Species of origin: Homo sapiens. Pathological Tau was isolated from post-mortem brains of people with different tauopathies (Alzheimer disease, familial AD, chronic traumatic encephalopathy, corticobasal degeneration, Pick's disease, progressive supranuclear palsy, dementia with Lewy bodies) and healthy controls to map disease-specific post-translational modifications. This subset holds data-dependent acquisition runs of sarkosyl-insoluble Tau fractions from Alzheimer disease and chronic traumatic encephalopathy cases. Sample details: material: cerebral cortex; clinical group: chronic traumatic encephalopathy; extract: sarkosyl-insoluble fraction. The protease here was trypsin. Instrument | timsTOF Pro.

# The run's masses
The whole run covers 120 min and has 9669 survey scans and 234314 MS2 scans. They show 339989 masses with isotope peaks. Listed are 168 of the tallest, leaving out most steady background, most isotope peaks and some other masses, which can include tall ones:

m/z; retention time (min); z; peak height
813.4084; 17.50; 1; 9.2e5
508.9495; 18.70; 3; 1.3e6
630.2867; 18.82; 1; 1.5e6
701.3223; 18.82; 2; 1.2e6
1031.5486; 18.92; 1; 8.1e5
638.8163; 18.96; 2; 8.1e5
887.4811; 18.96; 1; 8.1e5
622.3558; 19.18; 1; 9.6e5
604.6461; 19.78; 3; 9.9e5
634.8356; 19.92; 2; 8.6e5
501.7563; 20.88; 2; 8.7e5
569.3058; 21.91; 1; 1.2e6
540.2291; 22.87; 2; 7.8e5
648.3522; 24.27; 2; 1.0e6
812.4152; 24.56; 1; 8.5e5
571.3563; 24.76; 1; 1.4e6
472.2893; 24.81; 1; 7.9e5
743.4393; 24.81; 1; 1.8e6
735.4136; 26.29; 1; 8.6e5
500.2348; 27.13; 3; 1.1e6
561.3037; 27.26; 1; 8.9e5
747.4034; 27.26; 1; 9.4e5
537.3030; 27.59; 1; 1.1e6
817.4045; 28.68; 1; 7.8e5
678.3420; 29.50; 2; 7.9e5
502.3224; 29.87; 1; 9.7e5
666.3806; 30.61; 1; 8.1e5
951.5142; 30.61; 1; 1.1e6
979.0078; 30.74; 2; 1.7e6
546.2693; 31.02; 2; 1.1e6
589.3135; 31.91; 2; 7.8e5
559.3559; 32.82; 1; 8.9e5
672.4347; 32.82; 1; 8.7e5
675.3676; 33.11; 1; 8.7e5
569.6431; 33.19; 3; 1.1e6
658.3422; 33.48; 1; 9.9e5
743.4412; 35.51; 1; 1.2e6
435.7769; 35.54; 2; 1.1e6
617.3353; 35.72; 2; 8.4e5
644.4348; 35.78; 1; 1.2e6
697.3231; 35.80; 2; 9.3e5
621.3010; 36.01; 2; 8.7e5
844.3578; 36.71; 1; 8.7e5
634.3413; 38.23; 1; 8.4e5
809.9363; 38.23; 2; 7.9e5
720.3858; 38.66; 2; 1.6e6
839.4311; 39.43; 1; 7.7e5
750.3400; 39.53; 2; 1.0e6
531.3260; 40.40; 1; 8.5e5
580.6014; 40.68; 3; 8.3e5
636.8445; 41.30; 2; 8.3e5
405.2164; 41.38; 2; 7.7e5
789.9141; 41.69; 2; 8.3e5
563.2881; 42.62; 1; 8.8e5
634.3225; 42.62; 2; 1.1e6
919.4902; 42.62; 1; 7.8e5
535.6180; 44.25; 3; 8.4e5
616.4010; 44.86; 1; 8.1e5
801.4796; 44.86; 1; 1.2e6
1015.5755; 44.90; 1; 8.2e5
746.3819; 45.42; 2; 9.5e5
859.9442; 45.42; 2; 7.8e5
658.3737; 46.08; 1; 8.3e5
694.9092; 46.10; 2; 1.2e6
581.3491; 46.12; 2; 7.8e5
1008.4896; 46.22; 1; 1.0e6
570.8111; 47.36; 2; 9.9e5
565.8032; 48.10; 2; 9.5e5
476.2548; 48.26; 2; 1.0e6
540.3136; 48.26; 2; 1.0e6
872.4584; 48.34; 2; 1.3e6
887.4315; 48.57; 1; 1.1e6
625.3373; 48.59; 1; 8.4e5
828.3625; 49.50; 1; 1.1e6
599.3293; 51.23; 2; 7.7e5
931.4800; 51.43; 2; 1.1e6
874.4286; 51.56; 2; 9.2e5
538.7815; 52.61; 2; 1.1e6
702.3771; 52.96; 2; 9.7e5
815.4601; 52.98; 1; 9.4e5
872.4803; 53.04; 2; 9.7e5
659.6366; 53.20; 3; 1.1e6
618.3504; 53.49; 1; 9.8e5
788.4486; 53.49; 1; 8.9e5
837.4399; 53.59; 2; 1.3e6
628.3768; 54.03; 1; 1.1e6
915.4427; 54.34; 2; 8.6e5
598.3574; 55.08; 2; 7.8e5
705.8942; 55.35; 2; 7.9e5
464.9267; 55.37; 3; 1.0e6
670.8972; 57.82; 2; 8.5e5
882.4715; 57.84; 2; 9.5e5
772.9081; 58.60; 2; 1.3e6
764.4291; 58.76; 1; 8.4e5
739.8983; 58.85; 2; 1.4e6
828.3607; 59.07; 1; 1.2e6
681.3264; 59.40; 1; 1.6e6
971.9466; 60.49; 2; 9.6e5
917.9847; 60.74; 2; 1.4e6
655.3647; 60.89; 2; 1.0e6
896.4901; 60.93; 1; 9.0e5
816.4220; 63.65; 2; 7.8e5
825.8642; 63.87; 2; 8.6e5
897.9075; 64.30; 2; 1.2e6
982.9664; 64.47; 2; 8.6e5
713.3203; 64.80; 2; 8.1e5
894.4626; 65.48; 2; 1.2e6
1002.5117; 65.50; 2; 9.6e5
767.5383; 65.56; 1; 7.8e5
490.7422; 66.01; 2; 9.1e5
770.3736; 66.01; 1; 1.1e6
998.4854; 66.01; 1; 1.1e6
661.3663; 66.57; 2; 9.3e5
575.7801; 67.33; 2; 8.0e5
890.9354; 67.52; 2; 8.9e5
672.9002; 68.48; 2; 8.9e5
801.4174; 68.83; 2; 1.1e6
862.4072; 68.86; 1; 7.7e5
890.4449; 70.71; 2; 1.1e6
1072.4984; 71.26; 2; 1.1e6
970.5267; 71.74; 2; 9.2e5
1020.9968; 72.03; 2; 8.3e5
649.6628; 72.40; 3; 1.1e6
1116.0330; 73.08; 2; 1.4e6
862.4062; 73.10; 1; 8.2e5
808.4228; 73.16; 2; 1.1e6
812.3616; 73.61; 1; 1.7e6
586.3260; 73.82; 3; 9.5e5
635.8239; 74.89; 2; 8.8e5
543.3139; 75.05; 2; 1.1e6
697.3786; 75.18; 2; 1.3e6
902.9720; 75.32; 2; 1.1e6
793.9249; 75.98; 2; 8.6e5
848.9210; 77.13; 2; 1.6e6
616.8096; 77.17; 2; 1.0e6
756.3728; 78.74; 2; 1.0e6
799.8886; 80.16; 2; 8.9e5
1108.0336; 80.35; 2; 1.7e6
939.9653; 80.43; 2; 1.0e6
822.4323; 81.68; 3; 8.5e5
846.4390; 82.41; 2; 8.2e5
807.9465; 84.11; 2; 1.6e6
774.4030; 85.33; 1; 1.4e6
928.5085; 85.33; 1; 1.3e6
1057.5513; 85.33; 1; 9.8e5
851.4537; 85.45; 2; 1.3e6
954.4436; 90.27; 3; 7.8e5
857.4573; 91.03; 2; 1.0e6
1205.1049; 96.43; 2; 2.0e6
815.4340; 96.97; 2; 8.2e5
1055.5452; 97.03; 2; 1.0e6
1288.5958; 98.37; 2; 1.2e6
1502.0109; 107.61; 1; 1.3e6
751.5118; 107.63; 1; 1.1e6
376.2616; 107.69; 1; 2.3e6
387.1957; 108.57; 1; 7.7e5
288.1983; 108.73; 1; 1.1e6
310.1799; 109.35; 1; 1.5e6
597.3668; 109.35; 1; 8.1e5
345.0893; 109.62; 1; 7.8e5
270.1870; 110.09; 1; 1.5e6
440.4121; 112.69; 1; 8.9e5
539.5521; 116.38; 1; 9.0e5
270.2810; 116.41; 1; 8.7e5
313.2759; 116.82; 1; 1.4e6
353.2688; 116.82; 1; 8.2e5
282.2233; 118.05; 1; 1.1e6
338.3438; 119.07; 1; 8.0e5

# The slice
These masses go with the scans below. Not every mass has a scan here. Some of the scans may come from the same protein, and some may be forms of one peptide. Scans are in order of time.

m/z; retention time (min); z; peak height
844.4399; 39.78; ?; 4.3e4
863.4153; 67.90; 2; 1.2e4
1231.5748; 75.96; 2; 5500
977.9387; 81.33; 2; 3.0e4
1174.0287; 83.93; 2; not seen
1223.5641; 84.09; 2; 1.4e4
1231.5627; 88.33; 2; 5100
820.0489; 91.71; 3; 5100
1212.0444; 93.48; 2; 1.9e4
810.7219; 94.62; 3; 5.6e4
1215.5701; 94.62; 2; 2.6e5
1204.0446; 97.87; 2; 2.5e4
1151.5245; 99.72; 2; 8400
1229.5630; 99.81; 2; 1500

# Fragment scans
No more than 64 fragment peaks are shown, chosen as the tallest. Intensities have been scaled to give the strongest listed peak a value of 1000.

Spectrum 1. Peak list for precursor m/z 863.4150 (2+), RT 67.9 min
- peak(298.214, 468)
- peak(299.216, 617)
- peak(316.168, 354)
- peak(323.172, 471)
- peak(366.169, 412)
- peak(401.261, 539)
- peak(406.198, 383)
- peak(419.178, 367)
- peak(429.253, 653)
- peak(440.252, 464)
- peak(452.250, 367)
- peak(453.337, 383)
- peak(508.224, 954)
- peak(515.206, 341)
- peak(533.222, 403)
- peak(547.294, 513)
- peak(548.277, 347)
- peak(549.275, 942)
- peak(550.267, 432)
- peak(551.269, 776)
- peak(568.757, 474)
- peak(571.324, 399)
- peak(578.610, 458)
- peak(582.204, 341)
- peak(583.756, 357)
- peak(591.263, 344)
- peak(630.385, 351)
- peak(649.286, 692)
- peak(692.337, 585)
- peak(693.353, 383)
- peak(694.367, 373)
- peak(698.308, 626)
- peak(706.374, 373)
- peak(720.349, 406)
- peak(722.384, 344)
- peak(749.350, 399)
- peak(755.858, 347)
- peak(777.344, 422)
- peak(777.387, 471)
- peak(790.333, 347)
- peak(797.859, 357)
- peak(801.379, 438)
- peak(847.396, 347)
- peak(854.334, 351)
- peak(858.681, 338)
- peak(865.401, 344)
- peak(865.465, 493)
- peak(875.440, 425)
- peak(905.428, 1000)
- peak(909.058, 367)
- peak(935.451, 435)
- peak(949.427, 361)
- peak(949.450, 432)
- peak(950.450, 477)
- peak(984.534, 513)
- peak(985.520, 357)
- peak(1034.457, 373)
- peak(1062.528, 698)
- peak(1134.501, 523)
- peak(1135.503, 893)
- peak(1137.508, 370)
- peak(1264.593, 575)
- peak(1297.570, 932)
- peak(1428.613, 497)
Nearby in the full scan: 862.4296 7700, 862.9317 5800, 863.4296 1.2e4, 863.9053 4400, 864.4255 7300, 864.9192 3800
Annotation:
y4+ 549.275
y6+ 777.387
y8+ 905.428
y10+ 1134.501
y11+ 1297.570
y11++ 649.286
y12+ 1428.613
b3+ 298.214
b4+ 429.253
b9+ 949.450
y14-H2O++ 797.859
a4+ 401.261
int. IAM 316.168
b9+ 13C 950.450
Assignment: LIAMYNDGAEVWDTK 0.90
Protein: WD repeat-containing protein 11 (WDR11, Q9BZH6)

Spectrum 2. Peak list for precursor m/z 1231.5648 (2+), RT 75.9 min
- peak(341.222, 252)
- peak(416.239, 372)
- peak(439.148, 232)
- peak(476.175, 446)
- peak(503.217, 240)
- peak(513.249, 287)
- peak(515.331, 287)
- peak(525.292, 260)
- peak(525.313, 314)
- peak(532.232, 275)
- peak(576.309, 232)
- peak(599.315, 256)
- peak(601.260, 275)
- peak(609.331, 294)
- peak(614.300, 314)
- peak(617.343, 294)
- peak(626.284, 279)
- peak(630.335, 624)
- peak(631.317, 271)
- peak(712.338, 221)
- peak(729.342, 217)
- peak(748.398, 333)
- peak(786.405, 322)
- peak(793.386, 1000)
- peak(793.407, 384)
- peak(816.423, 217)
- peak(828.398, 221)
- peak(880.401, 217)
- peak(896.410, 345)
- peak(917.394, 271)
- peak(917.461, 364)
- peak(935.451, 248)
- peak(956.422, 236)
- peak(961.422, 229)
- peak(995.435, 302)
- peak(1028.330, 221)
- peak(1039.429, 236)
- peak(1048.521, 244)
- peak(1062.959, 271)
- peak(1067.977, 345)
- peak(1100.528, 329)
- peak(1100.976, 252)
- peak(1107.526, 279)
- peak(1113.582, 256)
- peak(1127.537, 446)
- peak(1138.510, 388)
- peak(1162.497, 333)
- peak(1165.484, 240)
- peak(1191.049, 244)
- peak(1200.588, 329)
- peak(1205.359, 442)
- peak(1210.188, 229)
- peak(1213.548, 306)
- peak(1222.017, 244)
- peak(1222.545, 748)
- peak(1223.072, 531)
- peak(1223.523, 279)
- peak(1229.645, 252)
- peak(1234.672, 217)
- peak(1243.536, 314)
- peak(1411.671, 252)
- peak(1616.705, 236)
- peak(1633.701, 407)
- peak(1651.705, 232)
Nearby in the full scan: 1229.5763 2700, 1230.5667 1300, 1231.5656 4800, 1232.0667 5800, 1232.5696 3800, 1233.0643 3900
Annotation: none
Assignment: unidentified

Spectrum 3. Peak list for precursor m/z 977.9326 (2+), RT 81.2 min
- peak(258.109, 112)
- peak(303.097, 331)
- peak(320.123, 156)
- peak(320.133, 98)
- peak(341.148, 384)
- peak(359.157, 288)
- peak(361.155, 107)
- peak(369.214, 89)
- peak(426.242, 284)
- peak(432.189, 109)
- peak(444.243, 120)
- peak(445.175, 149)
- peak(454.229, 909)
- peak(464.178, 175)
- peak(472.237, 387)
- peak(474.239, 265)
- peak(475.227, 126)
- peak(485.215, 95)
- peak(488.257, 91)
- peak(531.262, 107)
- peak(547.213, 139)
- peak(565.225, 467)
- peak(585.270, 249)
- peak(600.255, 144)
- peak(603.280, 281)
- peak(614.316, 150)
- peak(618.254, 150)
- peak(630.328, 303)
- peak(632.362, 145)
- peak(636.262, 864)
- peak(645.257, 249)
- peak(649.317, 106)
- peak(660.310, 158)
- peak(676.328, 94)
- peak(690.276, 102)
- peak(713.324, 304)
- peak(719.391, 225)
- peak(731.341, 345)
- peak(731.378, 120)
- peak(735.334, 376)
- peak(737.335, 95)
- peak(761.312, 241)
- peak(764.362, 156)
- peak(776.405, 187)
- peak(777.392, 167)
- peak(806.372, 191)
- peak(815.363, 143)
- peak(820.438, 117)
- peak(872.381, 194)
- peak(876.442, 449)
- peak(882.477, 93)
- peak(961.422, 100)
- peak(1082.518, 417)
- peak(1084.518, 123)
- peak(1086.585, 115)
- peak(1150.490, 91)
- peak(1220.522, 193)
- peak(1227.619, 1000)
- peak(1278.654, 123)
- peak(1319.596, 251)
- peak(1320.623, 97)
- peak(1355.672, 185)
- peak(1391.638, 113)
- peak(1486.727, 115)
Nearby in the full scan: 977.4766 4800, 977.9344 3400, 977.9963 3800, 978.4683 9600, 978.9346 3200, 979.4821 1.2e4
Annotation:
y2+ 320.123
y4+ 464.178
y5+ 565.225
y6+ 636.262
y7+ 735.334
y8+ 806.372
b3+ 361.155
b4+ 474.239
b5+ 531.262
b6+ 630.328
b7+ 731.378
b9+ 961.422
b12+ 1220.522
b13+ 1319.596
y5-H2O+ 547.213
y6-H2O+ 618.254
int. SC[Propionamide]LG 432.189
Assignment: VSC[Propionamide]LGVTDDGMAVATGSWD 0.99
Protein: Guanine nucleotide-binding protein G(I)/G(S)/G(T) subunit beta-2 (GNB2, P62879) (or a close relative)

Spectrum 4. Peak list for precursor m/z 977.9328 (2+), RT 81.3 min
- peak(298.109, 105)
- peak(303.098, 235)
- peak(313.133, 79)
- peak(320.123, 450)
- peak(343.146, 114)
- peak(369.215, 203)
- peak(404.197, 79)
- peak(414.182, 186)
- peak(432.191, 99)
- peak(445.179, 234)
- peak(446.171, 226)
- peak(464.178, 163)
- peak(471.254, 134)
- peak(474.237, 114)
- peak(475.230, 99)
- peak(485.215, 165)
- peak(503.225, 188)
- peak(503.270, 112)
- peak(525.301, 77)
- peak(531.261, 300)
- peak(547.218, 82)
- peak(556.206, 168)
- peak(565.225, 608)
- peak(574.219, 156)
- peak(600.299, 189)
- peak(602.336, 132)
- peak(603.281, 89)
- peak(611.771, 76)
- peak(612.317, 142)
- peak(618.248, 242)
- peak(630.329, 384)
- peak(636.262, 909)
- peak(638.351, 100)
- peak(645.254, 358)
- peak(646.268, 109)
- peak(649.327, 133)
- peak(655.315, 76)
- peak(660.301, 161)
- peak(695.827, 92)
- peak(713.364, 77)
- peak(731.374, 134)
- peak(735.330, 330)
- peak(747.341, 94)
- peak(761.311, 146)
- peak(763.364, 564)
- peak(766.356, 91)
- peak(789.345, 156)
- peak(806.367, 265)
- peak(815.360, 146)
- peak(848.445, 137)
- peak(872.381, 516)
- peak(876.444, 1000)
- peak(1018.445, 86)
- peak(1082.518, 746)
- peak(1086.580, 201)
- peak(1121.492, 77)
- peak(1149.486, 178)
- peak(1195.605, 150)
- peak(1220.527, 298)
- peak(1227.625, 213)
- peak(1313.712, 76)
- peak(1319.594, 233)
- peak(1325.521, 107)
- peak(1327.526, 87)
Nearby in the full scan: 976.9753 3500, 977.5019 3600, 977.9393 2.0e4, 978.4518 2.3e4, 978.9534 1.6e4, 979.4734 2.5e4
Same precursor as scan 3 and at about the same time. Shared peaks include scan 3's b12+, b13+, y2+, y4+, y5+, y6+, y7+ and y8+.
Annotation:
y2+ 320.123
y4+ 464.178
y5+ 565.225
y6+ 636.262
y7+ 735.330
y8+ 806.367
y13+ 1325.521
b4+ 474.237
b5+ 531.261
b6+ 630.329
b7+ 731.374
b10+ 1018.445
b11+ 1149.486
b12+ 1220.527
b13+ 1319.594
y4-H2O+ 446.171
y5-H2O+ 547.218
y6-H2O+ 618.248
b3-H2O+ 343.146
b6-H2O+ 612.317
b7-H2O+ 713.364
a6+ 602.336
a11+ 1121.492
int. SC[Propionamide]LG 432.191
Assignment: VSC[Propionamide]LGVTDDGMAVATGSWD 0.99
Protein: Guanine nucleotide-binding protein G(I)/G(S)/G(T) subunit beta-2 (GNB2, P62879) (or a close relative)

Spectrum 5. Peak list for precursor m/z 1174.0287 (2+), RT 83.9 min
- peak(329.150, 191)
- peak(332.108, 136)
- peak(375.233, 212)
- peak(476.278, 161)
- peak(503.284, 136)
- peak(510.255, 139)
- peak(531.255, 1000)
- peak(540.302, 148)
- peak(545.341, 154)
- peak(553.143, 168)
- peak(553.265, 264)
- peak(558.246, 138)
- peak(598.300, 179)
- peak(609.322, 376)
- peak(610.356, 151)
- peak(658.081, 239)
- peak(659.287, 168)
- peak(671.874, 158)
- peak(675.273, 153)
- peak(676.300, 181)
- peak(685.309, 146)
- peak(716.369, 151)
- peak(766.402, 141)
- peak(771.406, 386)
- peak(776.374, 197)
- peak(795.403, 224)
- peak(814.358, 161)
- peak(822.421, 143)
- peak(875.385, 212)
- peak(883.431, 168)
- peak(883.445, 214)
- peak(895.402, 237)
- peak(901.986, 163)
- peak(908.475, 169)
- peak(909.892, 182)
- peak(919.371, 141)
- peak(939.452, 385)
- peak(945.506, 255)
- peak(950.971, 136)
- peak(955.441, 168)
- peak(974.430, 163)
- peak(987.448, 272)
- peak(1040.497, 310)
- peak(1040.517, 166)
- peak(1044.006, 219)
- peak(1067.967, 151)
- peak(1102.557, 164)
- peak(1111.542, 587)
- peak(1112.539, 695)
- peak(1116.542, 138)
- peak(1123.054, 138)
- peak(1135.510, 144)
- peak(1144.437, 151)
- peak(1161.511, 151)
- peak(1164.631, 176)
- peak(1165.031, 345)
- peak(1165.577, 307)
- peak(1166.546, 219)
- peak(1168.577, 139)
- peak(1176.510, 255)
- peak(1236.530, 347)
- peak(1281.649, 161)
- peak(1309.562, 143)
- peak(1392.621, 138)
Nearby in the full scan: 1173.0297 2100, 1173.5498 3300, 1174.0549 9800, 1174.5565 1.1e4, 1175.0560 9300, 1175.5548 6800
Annotation:
y5+ 609.322
y6+ 795.403
y8+ 939.452
y9+ 1040.497
y10+ 1111.542
y12+ 1281.649
b5+ 531.255
b9+ 919.371
b12+ 1236.530
y4-H2O+ 476.278
precursor-H2O++ 1165.031
int. TDD 332.108
y10+ 13C 1112.539
Assignment: SC[Propionamide]LGVTDDGM[Oxidation]AVATGSWDSFLK 0.85
Protein: Guanine nucleotide-binding protein G(I)/G(S)/G(T) subunit beta-2 (GNB2, P62879) (or a close relative)

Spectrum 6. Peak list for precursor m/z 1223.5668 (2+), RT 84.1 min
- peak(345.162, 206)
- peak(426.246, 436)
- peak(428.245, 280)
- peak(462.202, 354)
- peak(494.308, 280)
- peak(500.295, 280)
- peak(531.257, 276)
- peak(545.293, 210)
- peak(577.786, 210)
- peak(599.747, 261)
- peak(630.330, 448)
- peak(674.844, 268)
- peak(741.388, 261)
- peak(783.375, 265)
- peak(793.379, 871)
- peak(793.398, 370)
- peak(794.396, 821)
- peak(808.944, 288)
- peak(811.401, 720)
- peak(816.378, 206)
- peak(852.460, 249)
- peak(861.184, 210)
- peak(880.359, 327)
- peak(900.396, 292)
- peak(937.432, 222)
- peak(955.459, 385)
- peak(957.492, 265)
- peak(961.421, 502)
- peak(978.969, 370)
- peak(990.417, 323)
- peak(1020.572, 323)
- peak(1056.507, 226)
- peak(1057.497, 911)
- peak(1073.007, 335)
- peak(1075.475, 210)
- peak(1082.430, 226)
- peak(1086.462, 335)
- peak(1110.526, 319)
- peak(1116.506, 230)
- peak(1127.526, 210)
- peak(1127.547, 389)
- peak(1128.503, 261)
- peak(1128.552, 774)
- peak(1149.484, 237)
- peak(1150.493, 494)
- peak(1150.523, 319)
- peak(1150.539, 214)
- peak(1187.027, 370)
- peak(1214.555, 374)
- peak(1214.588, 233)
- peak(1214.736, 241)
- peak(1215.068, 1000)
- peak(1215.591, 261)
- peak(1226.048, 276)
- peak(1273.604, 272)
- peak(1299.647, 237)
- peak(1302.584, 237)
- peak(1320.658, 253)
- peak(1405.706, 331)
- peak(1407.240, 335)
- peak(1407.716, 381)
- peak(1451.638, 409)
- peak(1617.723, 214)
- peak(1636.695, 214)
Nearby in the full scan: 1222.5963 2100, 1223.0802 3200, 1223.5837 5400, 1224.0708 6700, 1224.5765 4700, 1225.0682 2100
Annotation: none
Assignment: no peptide assigned

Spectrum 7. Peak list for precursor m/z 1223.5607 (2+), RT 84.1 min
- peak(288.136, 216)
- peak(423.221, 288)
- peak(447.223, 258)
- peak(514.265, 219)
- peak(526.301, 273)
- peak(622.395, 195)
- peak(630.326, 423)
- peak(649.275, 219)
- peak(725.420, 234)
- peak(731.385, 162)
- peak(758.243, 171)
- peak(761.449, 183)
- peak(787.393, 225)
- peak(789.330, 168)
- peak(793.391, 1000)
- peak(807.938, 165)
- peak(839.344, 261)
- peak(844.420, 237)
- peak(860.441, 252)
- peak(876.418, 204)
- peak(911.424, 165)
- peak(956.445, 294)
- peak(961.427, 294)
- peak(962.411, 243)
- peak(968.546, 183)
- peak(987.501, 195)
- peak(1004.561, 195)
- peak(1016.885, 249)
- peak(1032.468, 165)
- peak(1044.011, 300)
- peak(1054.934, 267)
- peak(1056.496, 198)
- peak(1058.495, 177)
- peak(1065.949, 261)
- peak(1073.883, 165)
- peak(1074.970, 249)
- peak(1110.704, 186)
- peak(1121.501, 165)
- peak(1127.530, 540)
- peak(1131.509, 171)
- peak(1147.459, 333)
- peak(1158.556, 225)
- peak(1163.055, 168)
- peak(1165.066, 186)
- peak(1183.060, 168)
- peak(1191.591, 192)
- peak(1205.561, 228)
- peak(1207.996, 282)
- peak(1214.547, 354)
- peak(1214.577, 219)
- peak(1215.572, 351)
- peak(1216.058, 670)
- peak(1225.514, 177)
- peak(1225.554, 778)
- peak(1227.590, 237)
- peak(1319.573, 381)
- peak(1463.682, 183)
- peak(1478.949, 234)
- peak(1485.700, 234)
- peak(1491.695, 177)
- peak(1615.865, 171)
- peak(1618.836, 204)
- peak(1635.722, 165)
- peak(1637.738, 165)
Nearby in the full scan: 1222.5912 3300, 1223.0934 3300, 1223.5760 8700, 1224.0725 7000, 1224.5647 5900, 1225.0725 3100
Annotation: none
Assignment: not identified

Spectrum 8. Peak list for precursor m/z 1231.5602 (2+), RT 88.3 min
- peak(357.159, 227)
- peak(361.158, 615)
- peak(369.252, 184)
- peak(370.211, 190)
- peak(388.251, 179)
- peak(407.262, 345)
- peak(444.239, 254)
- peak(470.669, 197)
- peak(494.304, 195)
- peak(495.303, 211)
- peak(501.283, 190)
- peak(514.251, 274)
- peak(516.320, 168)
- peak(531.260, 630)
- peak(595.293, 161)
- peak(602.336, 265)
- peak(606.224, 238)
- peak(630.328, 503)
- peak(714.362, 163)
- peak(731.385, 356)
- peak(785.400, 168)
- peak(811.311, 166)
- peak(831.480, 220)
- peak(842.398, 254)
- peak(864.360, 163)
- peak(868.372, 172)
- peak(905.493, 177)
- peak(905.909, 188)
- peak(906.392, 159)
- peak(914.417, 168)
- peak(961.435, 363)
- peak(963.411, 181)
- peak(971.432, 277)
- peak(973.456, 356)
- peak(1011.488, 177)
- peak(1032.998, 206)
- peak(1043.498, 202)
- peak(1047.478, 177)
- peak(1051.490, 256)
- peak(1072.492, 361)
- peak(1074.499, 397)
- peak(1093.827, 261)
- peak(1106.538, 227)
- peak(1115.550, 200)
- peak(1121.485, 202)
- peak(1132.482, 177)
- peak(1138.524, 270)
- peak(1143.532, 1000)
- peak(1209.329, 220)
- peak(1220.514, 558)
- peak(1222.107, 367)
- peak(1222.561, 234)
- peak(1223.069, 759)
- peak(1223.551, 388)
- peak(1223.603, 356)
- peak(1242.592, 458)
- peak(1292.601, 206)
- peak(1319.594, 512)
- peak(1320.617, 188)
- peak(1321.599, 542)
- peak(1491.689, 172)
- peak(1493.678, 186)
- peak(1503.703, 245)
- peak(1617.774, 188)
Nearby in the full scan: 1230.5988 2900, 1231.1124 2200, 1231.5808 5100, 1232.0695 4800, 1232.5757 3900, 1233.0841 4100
Against scan 4, this peptide measures about 507.25 Da heavier. Recurring here: that scan's b5+, b6+, b7+, b12+ and b13+. Moved by the same mass: that scan's y4+ to 971.432 (y8+ here), y5+ to 1072.492 (y9+ here), y6+ to 1143.532 (y10+ here), y7+ to 1242.592 (y11+ here).
Annotation:
y3+ 407.262
y4+ 494.304
y7+ 914.417
y8+ 971.432
y9+ 1072.492
y10+ 1143.532
y11+ 1242.592
y20++ 1051.490
y21++ 1138.524
b3+ 361.158
b5+ 531.260
b6+ 630.328
b7+ 731.385
b9+ 961.435
b12+ 1220.514
b13+ 1319.594
b15+ 1491.689
a6+ 602.336
precursor-H2O++ 1222.561
precursor-NH3++ 1223.069
Assignment: VSC[Propionamide]LGVTDDGMAVATGSW[Dioxidation]DSFLK 0.85
Protein: Guanine nucleotide-binding protein G(I)/G(S)/G(T) subunit beta-2 (GNB2, P62879) (or a close relative)

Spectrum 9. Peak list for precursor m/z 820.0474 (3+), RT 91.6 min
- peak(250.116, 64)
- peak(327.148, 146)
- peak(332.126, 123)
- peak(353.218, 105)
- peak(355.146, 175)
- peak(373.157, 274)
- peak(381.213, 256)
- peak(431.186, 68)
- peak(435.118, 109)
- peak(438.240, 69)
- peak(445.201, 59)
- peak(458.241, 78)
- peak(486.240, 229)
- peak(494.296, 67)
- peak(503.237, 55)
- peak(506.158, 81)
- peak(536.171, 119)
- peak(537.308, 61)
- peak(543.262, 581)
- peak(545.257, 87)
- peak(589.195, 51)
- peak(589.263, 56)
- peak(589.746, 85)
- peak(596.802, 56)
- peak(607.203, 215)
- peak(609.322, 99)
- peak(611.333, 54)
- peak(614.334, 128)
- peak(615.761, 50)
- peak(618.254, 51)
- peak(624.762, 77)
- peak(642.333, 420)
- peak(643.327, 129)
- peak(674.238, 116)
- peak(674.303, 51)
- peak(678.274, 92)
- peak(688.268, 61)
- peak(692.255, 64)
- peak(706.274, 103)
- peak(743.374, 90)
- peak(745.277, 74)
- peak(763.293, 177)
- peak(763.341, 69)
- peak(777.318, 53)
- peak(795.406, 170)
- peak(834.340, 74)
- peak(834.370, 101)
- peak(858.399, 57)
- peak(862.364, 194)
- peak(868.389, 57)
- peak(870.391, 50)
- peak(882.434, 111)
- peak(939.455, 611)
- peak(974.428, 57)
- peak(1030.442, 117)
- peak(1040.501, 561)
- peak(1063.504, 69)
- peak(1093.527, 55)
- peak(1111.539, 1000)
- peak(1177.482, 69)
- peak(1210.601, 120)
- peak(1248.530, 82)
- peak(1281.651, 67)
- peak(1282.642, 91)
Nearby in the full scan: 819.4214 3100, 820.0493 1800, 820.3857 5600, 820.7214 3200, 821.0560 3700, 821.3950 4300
Annotation: none
Assignment: no peptide assigned

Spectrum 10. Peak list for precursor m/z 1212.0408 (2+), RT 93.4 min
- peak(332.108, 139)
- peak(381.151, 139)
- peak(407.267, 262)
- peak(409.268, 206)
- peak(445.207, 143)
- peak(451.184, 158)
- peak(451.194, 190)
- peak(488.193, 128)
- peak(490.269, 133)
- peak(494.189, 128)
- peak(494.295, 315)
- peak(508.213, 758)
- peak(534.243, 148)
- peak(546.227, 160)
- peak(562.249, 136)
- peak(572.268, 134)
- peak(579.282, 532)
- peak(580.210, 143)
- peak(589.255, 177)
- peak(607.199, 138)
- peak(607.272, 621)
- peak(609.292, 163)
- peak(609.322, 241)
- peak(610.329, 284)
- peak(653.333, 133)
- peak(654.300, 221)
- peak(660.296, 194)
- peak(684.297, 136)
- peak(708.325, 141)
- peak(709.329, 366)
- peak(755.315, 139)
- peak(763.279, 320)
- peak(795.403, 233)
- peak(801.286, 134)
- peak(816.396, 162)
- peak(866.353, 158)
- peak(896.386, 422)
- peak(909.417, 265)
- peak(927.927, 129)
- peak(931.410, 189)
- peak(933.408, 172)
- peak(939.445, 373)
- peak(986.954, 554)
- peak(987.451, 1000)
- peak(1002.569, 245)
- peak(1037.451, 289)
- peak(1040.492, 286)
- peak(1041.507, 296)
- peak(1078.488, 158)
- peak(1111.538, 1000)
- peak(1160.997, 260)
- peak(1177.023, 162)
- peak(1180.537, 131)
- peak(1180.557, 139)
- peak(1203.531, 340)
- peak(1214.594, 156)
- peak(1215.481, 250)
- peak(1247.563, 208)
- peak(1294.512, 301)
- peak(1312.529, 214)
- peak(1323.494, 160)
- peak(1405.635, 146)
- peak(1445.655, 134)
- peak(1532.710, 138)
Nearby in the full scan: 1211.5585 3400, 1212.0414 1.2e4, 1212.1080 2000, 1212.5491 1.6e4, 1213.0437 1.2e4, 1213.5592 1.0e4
Relative to scan 5, this peptide measures about 76.02 Da heavier. Shared peaks include scan 5's y5+, y6+, y8+, y9+ and y10+. Shifted by that mass: that scan's b5+ to 607.272 (b6+ here), b12+ to 1312.529 (b13+ here).
Annotation:
y3+ 407.267
y4+ 494.295
y5+ 609.322
y6+ 795.403
y8+ 939.445
y9+ 1040.492
y10+ 1111.538
y19++ 986.954
b4+ 451.184
b5+ 508.213
b6+ 607.272
b7+ 708.325
b13+ 1312.529
b6-H2O+ 589.255
b13-H2O+ 1294.512
a6+ 579.282
precursor-NH3++ 1203.531
int. TDD 332.108
y19++ 13C 987.451
Assignment: VSC[Trioxidation]LGVTDDGM[Oxidation]AVATGSWDSFLK 0.85
Protein: Guanine nucleotide-binding protein G(I)/G(S)/G(T) subunit beta-2 (GNB2, P62879) (or a close relative)

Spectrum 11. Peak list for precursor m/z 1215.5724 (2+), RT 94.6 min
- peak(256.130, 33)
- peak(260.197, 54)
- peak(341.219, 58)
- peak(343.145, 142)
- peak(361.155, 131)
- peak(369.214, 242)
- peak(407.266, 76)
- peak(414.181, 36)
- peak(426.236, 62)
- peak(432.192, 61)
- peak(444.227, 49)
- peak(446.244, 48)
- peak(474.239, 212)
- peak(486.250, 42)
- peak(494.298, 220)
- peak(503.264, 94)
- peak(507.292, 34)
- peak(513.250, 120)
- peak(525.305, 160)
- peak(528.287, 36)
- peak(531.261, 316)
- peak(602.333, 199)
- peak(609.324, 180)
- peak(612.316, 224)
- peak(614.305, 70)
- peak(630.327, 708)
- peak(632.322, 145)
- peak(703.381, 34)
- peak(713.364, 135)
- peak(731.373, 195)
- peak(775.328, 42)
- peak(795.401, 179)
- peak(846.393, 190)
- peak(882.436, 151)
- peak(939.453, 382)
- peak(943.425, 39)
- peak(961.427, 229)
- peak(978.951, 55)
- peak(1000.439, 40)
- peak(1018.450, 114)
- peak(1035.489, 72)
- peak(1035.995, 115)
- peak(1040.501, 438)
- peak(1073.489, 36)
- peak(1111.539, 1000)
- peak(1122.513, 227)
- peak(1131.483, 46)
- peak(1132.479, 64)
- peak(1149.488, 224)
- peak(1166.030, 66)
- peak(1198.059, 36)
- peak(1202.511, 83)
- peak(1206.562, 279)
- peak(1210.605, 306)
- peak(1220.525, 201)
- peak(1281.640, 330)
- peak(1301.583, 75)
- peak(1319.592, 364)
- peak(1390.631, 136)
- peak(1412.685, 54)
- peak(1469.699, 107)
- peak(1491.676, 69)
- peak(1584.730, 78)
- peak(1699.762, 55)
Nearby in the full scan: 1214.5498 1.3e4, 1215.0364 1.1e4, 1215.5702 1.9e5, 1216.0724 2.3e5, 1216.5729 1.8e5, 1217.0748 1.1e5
Against scan 8, this peptide measures about 31.98 Da lighter. The peaks in common include scan 8's b6+, b7+, b9+, b12+, b13+, b15+, y3+ and y4+. Moved by the same mass: that scan's y7+ to 882.436, y8+ to 939.453, y9+ to 1040.501, y10+ to 1111.539, y11+ to 1210.605.
Annotation:
y2+ 260.197
y3+ 407.266
y4+ 494.298
y5+ 609.324
y6+ 795.401
y7+ 882.436
y8+ 939.453
y9+ 1040.501
y10+ 1111.539
y11+ 1210.605
y12+ 1281.640
y13+ 1412.685
y14+ 1469.699
y15+ 1584.730
y16+ 1699.762
y19++ 978.951
y20++ 1035.489
y21++ 1122.513
y22++ 1166.030
b3+ 361.155
b4+ 474.239
b5+ 531.261
b6+ 630.327
b7+ 731.373
b8+ 846.393
b9+ 961.427
b10+ 1018.450
b11+ 1149.488
b12+ 1220.525
b13+ 1319.592
b14+ 1390.631
b15+ 1491.676
y12-H2O++ 632.322
b3-H2O+ 343.145
b5-H2O+ 513.250
b6-H2O+ 612.316
b7-H2O+ 713.364
b9-H2O+ 943.425
b10-H2O+ 1000.439
b11-H2O+ 1131.483
b12-H2O+ 1202.511
b13-H2O+ 1301.583
a4+ 446.244
a5+ 503.264
a6+ 602.333
a7+ 703.381
precursor-H2O++ 1206.562
int. SC[Propionamide]LG 432.192
int. C[Propionamide]LGV 444.227
y20++ 13C 1035.995
b11-H2O+ 13C 1132.479
Assignment: VSC[Propionamide]LGVTDDGMAVATGSWDSFLK 0.99
Protein: Guanine nucleotide-binding protein G(I)/G(S)/G(T) subunit beta-2 (GNB2, P62879) (or a close relative)

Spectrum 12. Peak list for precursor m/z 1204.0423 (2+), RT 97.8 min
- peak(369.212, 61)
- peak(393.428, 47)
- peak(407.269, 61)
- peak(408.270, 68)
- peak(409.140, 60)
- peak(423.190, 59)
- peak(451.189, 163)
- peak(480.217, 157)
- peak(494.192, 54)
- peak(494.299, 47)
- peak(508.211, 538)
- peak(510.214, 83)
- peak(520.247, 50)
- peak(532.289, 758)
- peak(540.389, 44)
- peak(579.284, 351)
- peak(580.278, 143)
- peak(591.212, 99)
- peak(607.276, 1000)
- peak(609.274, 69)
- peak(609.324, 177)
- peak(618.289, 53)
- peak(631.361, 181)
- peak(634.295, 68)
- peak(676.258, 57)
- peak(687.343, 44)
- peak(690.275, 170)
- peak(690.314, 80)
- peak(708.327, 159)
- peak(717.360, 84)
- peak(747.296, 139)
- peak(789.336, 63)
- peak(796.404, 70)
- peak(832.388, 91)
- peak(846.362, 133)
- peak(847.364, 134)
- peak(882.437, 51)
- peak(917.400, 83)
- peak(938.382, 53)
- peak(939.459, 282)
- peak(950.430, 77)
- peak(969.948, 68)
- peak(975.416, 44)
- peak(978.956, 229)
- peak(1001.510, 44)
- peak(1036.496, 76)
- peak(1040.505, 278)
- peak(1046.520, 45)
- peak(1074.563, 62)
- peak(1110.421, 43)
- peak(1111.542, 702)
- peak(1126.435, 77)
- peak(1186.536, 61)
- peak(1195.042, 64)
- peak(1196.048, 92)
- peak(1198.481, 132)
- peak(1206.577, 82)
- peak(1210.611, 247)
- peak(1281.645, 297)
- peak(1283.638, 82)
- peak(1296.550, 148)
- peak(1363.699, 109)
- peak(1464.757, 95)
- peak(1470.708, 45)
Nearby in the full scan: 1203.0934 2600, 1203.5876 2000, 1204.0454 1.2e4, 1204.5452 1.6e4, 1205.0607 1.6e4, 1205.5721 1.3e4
Compared with scan 10, this peptide measures about 16.00 Da lighter. The peaks in common include scan 10's b6+, b7+, y3+, y4+, y5+, y8+, y9+ and y10+. Moved by the same mass, divided by the ion's charge: that scan's b13+ to 1296.550, y19++ to 978.956.
Annotation:
y3+ 407.269
y4+ 494.299
y5+ 609.324
y7+ 882.437
y8+ 939.459
y9+ 1040.505
y10+ 1111.542
y11+ 1210.611
y12+ 1281.645
y19++ 978.956
b4+ 451.189
b5+ 508.211
b6+ 607.276
b7+ 708.327
b9+ 938.382
b11+ 1126.435
b13+ 1296.550
y19-H2O++ 969.948
b7-H2O+ 690.314
a4+ 423.190
a6+ 579.284
precursor-H2O++ 1195.042
int. SC[Trioxidation]LG 409.140
Assignment: VSC[Trioxidation]LGVTDDGMAVATGSWDSFLK 0.85
Protein: Guanine nucleotide-binding protein G(I)/G(S)/G(T) subunit beta-2 (GNB2, P62879) (or a close relative)

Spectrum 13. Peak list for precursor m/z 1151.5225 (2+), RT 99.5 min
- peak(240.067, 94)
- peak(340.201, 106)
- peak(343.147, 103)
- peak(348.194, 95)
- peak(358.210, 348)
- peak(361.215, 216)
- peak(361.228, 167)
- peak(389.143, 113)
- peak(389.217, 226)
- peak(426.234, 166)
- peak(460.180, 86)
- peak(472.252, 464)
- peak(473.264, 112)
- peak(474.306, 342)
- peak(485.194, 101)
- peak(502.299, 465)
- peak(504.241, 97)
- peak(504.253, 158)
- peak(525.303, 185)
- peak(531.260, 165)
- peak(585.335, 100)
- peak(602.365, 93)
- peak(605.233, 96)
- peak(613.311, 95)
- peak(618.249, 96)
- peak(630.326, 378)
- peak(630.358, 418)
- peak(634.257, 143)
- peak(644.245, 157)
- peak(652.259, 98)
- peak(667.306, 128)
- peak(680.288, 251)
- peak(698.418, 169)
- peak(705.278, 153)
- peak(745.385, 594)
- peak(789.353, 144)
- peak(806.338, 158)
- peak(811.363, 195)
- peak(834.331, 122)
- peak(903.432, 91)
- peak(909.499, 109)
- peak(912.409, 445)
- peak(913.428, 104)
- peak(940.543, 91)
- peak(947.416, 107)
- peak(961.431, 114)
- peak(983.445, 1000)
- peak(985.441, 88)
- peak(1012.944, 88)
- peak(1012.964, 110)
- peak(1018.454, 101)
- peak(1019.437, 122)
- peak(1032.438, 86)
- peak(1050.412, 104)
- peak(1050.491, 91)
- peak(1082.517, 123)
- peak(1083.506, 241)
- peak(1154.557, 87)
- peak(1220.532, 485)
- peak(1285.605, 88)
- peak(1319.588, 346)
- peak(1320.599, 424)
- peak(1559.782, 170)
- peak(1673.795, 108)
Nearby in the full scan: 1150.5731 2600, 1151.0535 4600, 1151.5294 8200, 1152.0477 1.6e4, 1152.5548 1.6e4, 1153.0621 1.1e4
Against scan 11, the neutral mass is about 128.10 Da lighter. The peaks in common include scan 11's b5+, b6+, b9+, b10+, b12+ and b13+. Moved by the same mass: scan 11's y6+ to 667.306 (y5+ here), y8+ to 811.363 (y7+ here), y9+ to 912.409 (y8+ here), y10+ to 983.445 (y9+ here), y11+ to 1082.517 (y10+ here).
Annotation:
y5+ 667.306
y7+ 811.363
y8+ 912.409
y9+ 983.445
y10+ 1082.517
b5+ 531.260
b6+ 630.326
b9+ 961.431
b10+ 1018.454
b12+ 1220.532
b13+ 1319.588
y3-H2O+ 348.194
b3-H2O+ 343.147
int. SWD 389.143
b13+ 13C 1320.599
Assignment: VSC[Propionamide]LGVTDDGMAVATGSWDSFL 0.90
Protein: Guanine nucleotide-binding protein G(I)/G(S)/G(T) subunit beta-2 (GNB2, P62879) (or a close relative)

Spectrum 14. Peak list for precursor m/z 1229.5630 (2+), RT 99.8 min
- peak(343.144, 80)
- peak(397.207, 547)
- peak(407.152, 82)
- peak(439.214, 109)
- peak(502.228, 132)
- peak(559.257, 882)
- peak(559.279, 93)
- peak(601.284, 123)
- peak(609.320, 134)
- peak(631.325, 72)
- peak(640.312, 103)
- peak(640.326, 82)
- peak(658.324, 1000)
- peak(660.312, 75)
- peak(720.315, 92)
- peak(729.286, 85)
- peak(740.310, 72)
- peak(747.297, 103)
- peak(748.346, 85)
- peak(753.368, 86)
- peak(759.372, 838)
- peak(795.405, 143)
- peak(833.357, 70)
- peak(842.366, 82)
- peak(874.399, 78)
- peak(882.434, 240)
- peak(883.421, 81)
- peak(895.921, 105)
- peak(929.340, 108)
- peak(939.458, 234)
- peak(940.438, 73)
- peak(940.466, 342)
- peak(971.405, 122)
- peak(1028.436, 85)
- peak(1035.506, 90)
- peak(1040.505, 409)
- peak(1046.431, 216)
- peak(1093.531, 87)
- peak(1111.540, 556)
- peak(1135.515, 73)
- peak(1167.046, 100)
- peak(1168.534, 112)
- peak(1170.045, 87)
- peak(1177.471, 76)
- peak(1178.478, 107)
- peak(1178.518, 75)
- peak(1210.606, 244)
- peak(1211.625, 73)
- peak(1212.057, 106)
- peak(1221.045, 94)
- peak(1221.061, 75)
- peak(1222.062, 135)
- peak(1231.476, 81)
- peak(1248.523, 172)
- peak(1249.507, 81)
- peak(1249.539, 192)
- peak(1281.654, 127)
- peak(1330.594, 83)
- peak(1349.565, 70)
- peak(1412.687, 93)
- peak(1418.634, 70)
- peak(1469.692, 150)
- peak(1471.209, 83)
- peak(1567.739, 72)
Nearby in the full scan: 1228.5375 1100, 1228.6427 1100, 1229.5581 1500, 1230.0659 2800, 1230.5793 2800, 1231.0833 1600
Compared with scan 11, the neutral mass is about 27.98 Da heavier. The peaks in common include that scan's y8+, y9+, y10+, y11+, y12+, y13+, y14+ and y20++. Moved by the same mass: scan 11's b4+ to 502.228, b6+ to 658.324, b7+ to 759.372, b10+ to 1046.431, b11+ to 1177.471.
Annotation:
y5+ 609.320
y6+ 795.405
y7+ 882.434
y8+ 939.458
y9+ 1040.505
y10+ 1111.540
y11+ 1210.606
y12+ 1281.654
y13+ 1412.687
y14+ 1469.692
y20++ 1035.506
b4+ 502.228
b5+ 559.257
b6+ 658.324
b7+ 759.372
b8+ 874.399
b10+ 1046.431
b11+ 1177.471
b12+ 1248.523
b14+ 1418.634
y10-H2O+ 1093.531
b6-H2O+ 640.312
b9-H2O+ 971.405
b10-H2O+ 1028.436
precursor-NH3++ 1221.061
b11+ 13C 1178.478
Assignment: [Formyl]-VSC[Propionamide]LGVTDDGMAVATGSWDSFLK 0.90
Protein: Guanine nucleotide-binding protein G(I)/G(S)/G(T) subunit beta-2 (GNB2, P62879) (or a close relative)

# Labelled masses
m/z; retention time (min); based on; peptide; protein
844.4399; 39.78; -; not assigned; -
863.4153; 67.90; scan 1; LIAMYNDGAEVWDTK; WDR11
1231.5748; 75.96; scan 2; not assigned; -
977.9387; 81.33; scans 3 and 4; VSC[Propionamide]LGVTDDGMAVATGSWD; GNB2 (or a close relative)
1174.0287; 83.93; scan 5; SC[Propionamide]LGVTDDGM[Oxidation]AVATGSWDSFLK; GNB2 (or a close relative)
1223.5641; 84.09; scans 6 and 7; not assigned; -
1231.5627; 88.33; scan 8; VSC[Propionamide]LGVTDDGMAVATGSW[Dioxidation]DSFLK; GNB2 (or a close relative)
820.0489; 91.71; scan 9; not assigned; -
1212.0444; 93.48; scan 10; VSC[Trioxidation]LGVTDDGM[Oxidation]AVATGSWDSFLK; GNB2 (or a close relative)
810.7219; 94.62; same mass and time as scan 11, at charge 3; VSC[Propionamide]LGVTDDGMAVATGSWDSFLK; GNB2 (or a close relative)
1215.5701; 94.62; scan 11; VSC[Propionamide]LGVTDDGMAVATGSWDSFLK; GNB2 (or a close relative)
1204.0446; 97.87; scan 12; VSC[Trioxidation]LGVTDDGMAVATGSWDSFLK; GNB2 (or a close relative)
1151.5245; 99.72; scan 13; VSC[Propionamide]LGVTDDGMAVATGSWDSFL; GNB2 (or a close relative)
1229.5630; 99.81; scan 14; [Formyl]-VSC[Propionamide]LGVTDDGMAVATGSWDSFLK; GNB2 (or a close relative)

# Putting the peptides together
- Scans 3, 4, 5, 8, 10, 11, 12, 13 and 14: 4 peptides of Guanine nucleotide-binding protein G(I)/G(S)/G(T) subunit beta-2 (GNB2, P62879). These scans cover residues 315-337 of its 340 residues. Each could also come from a close relative.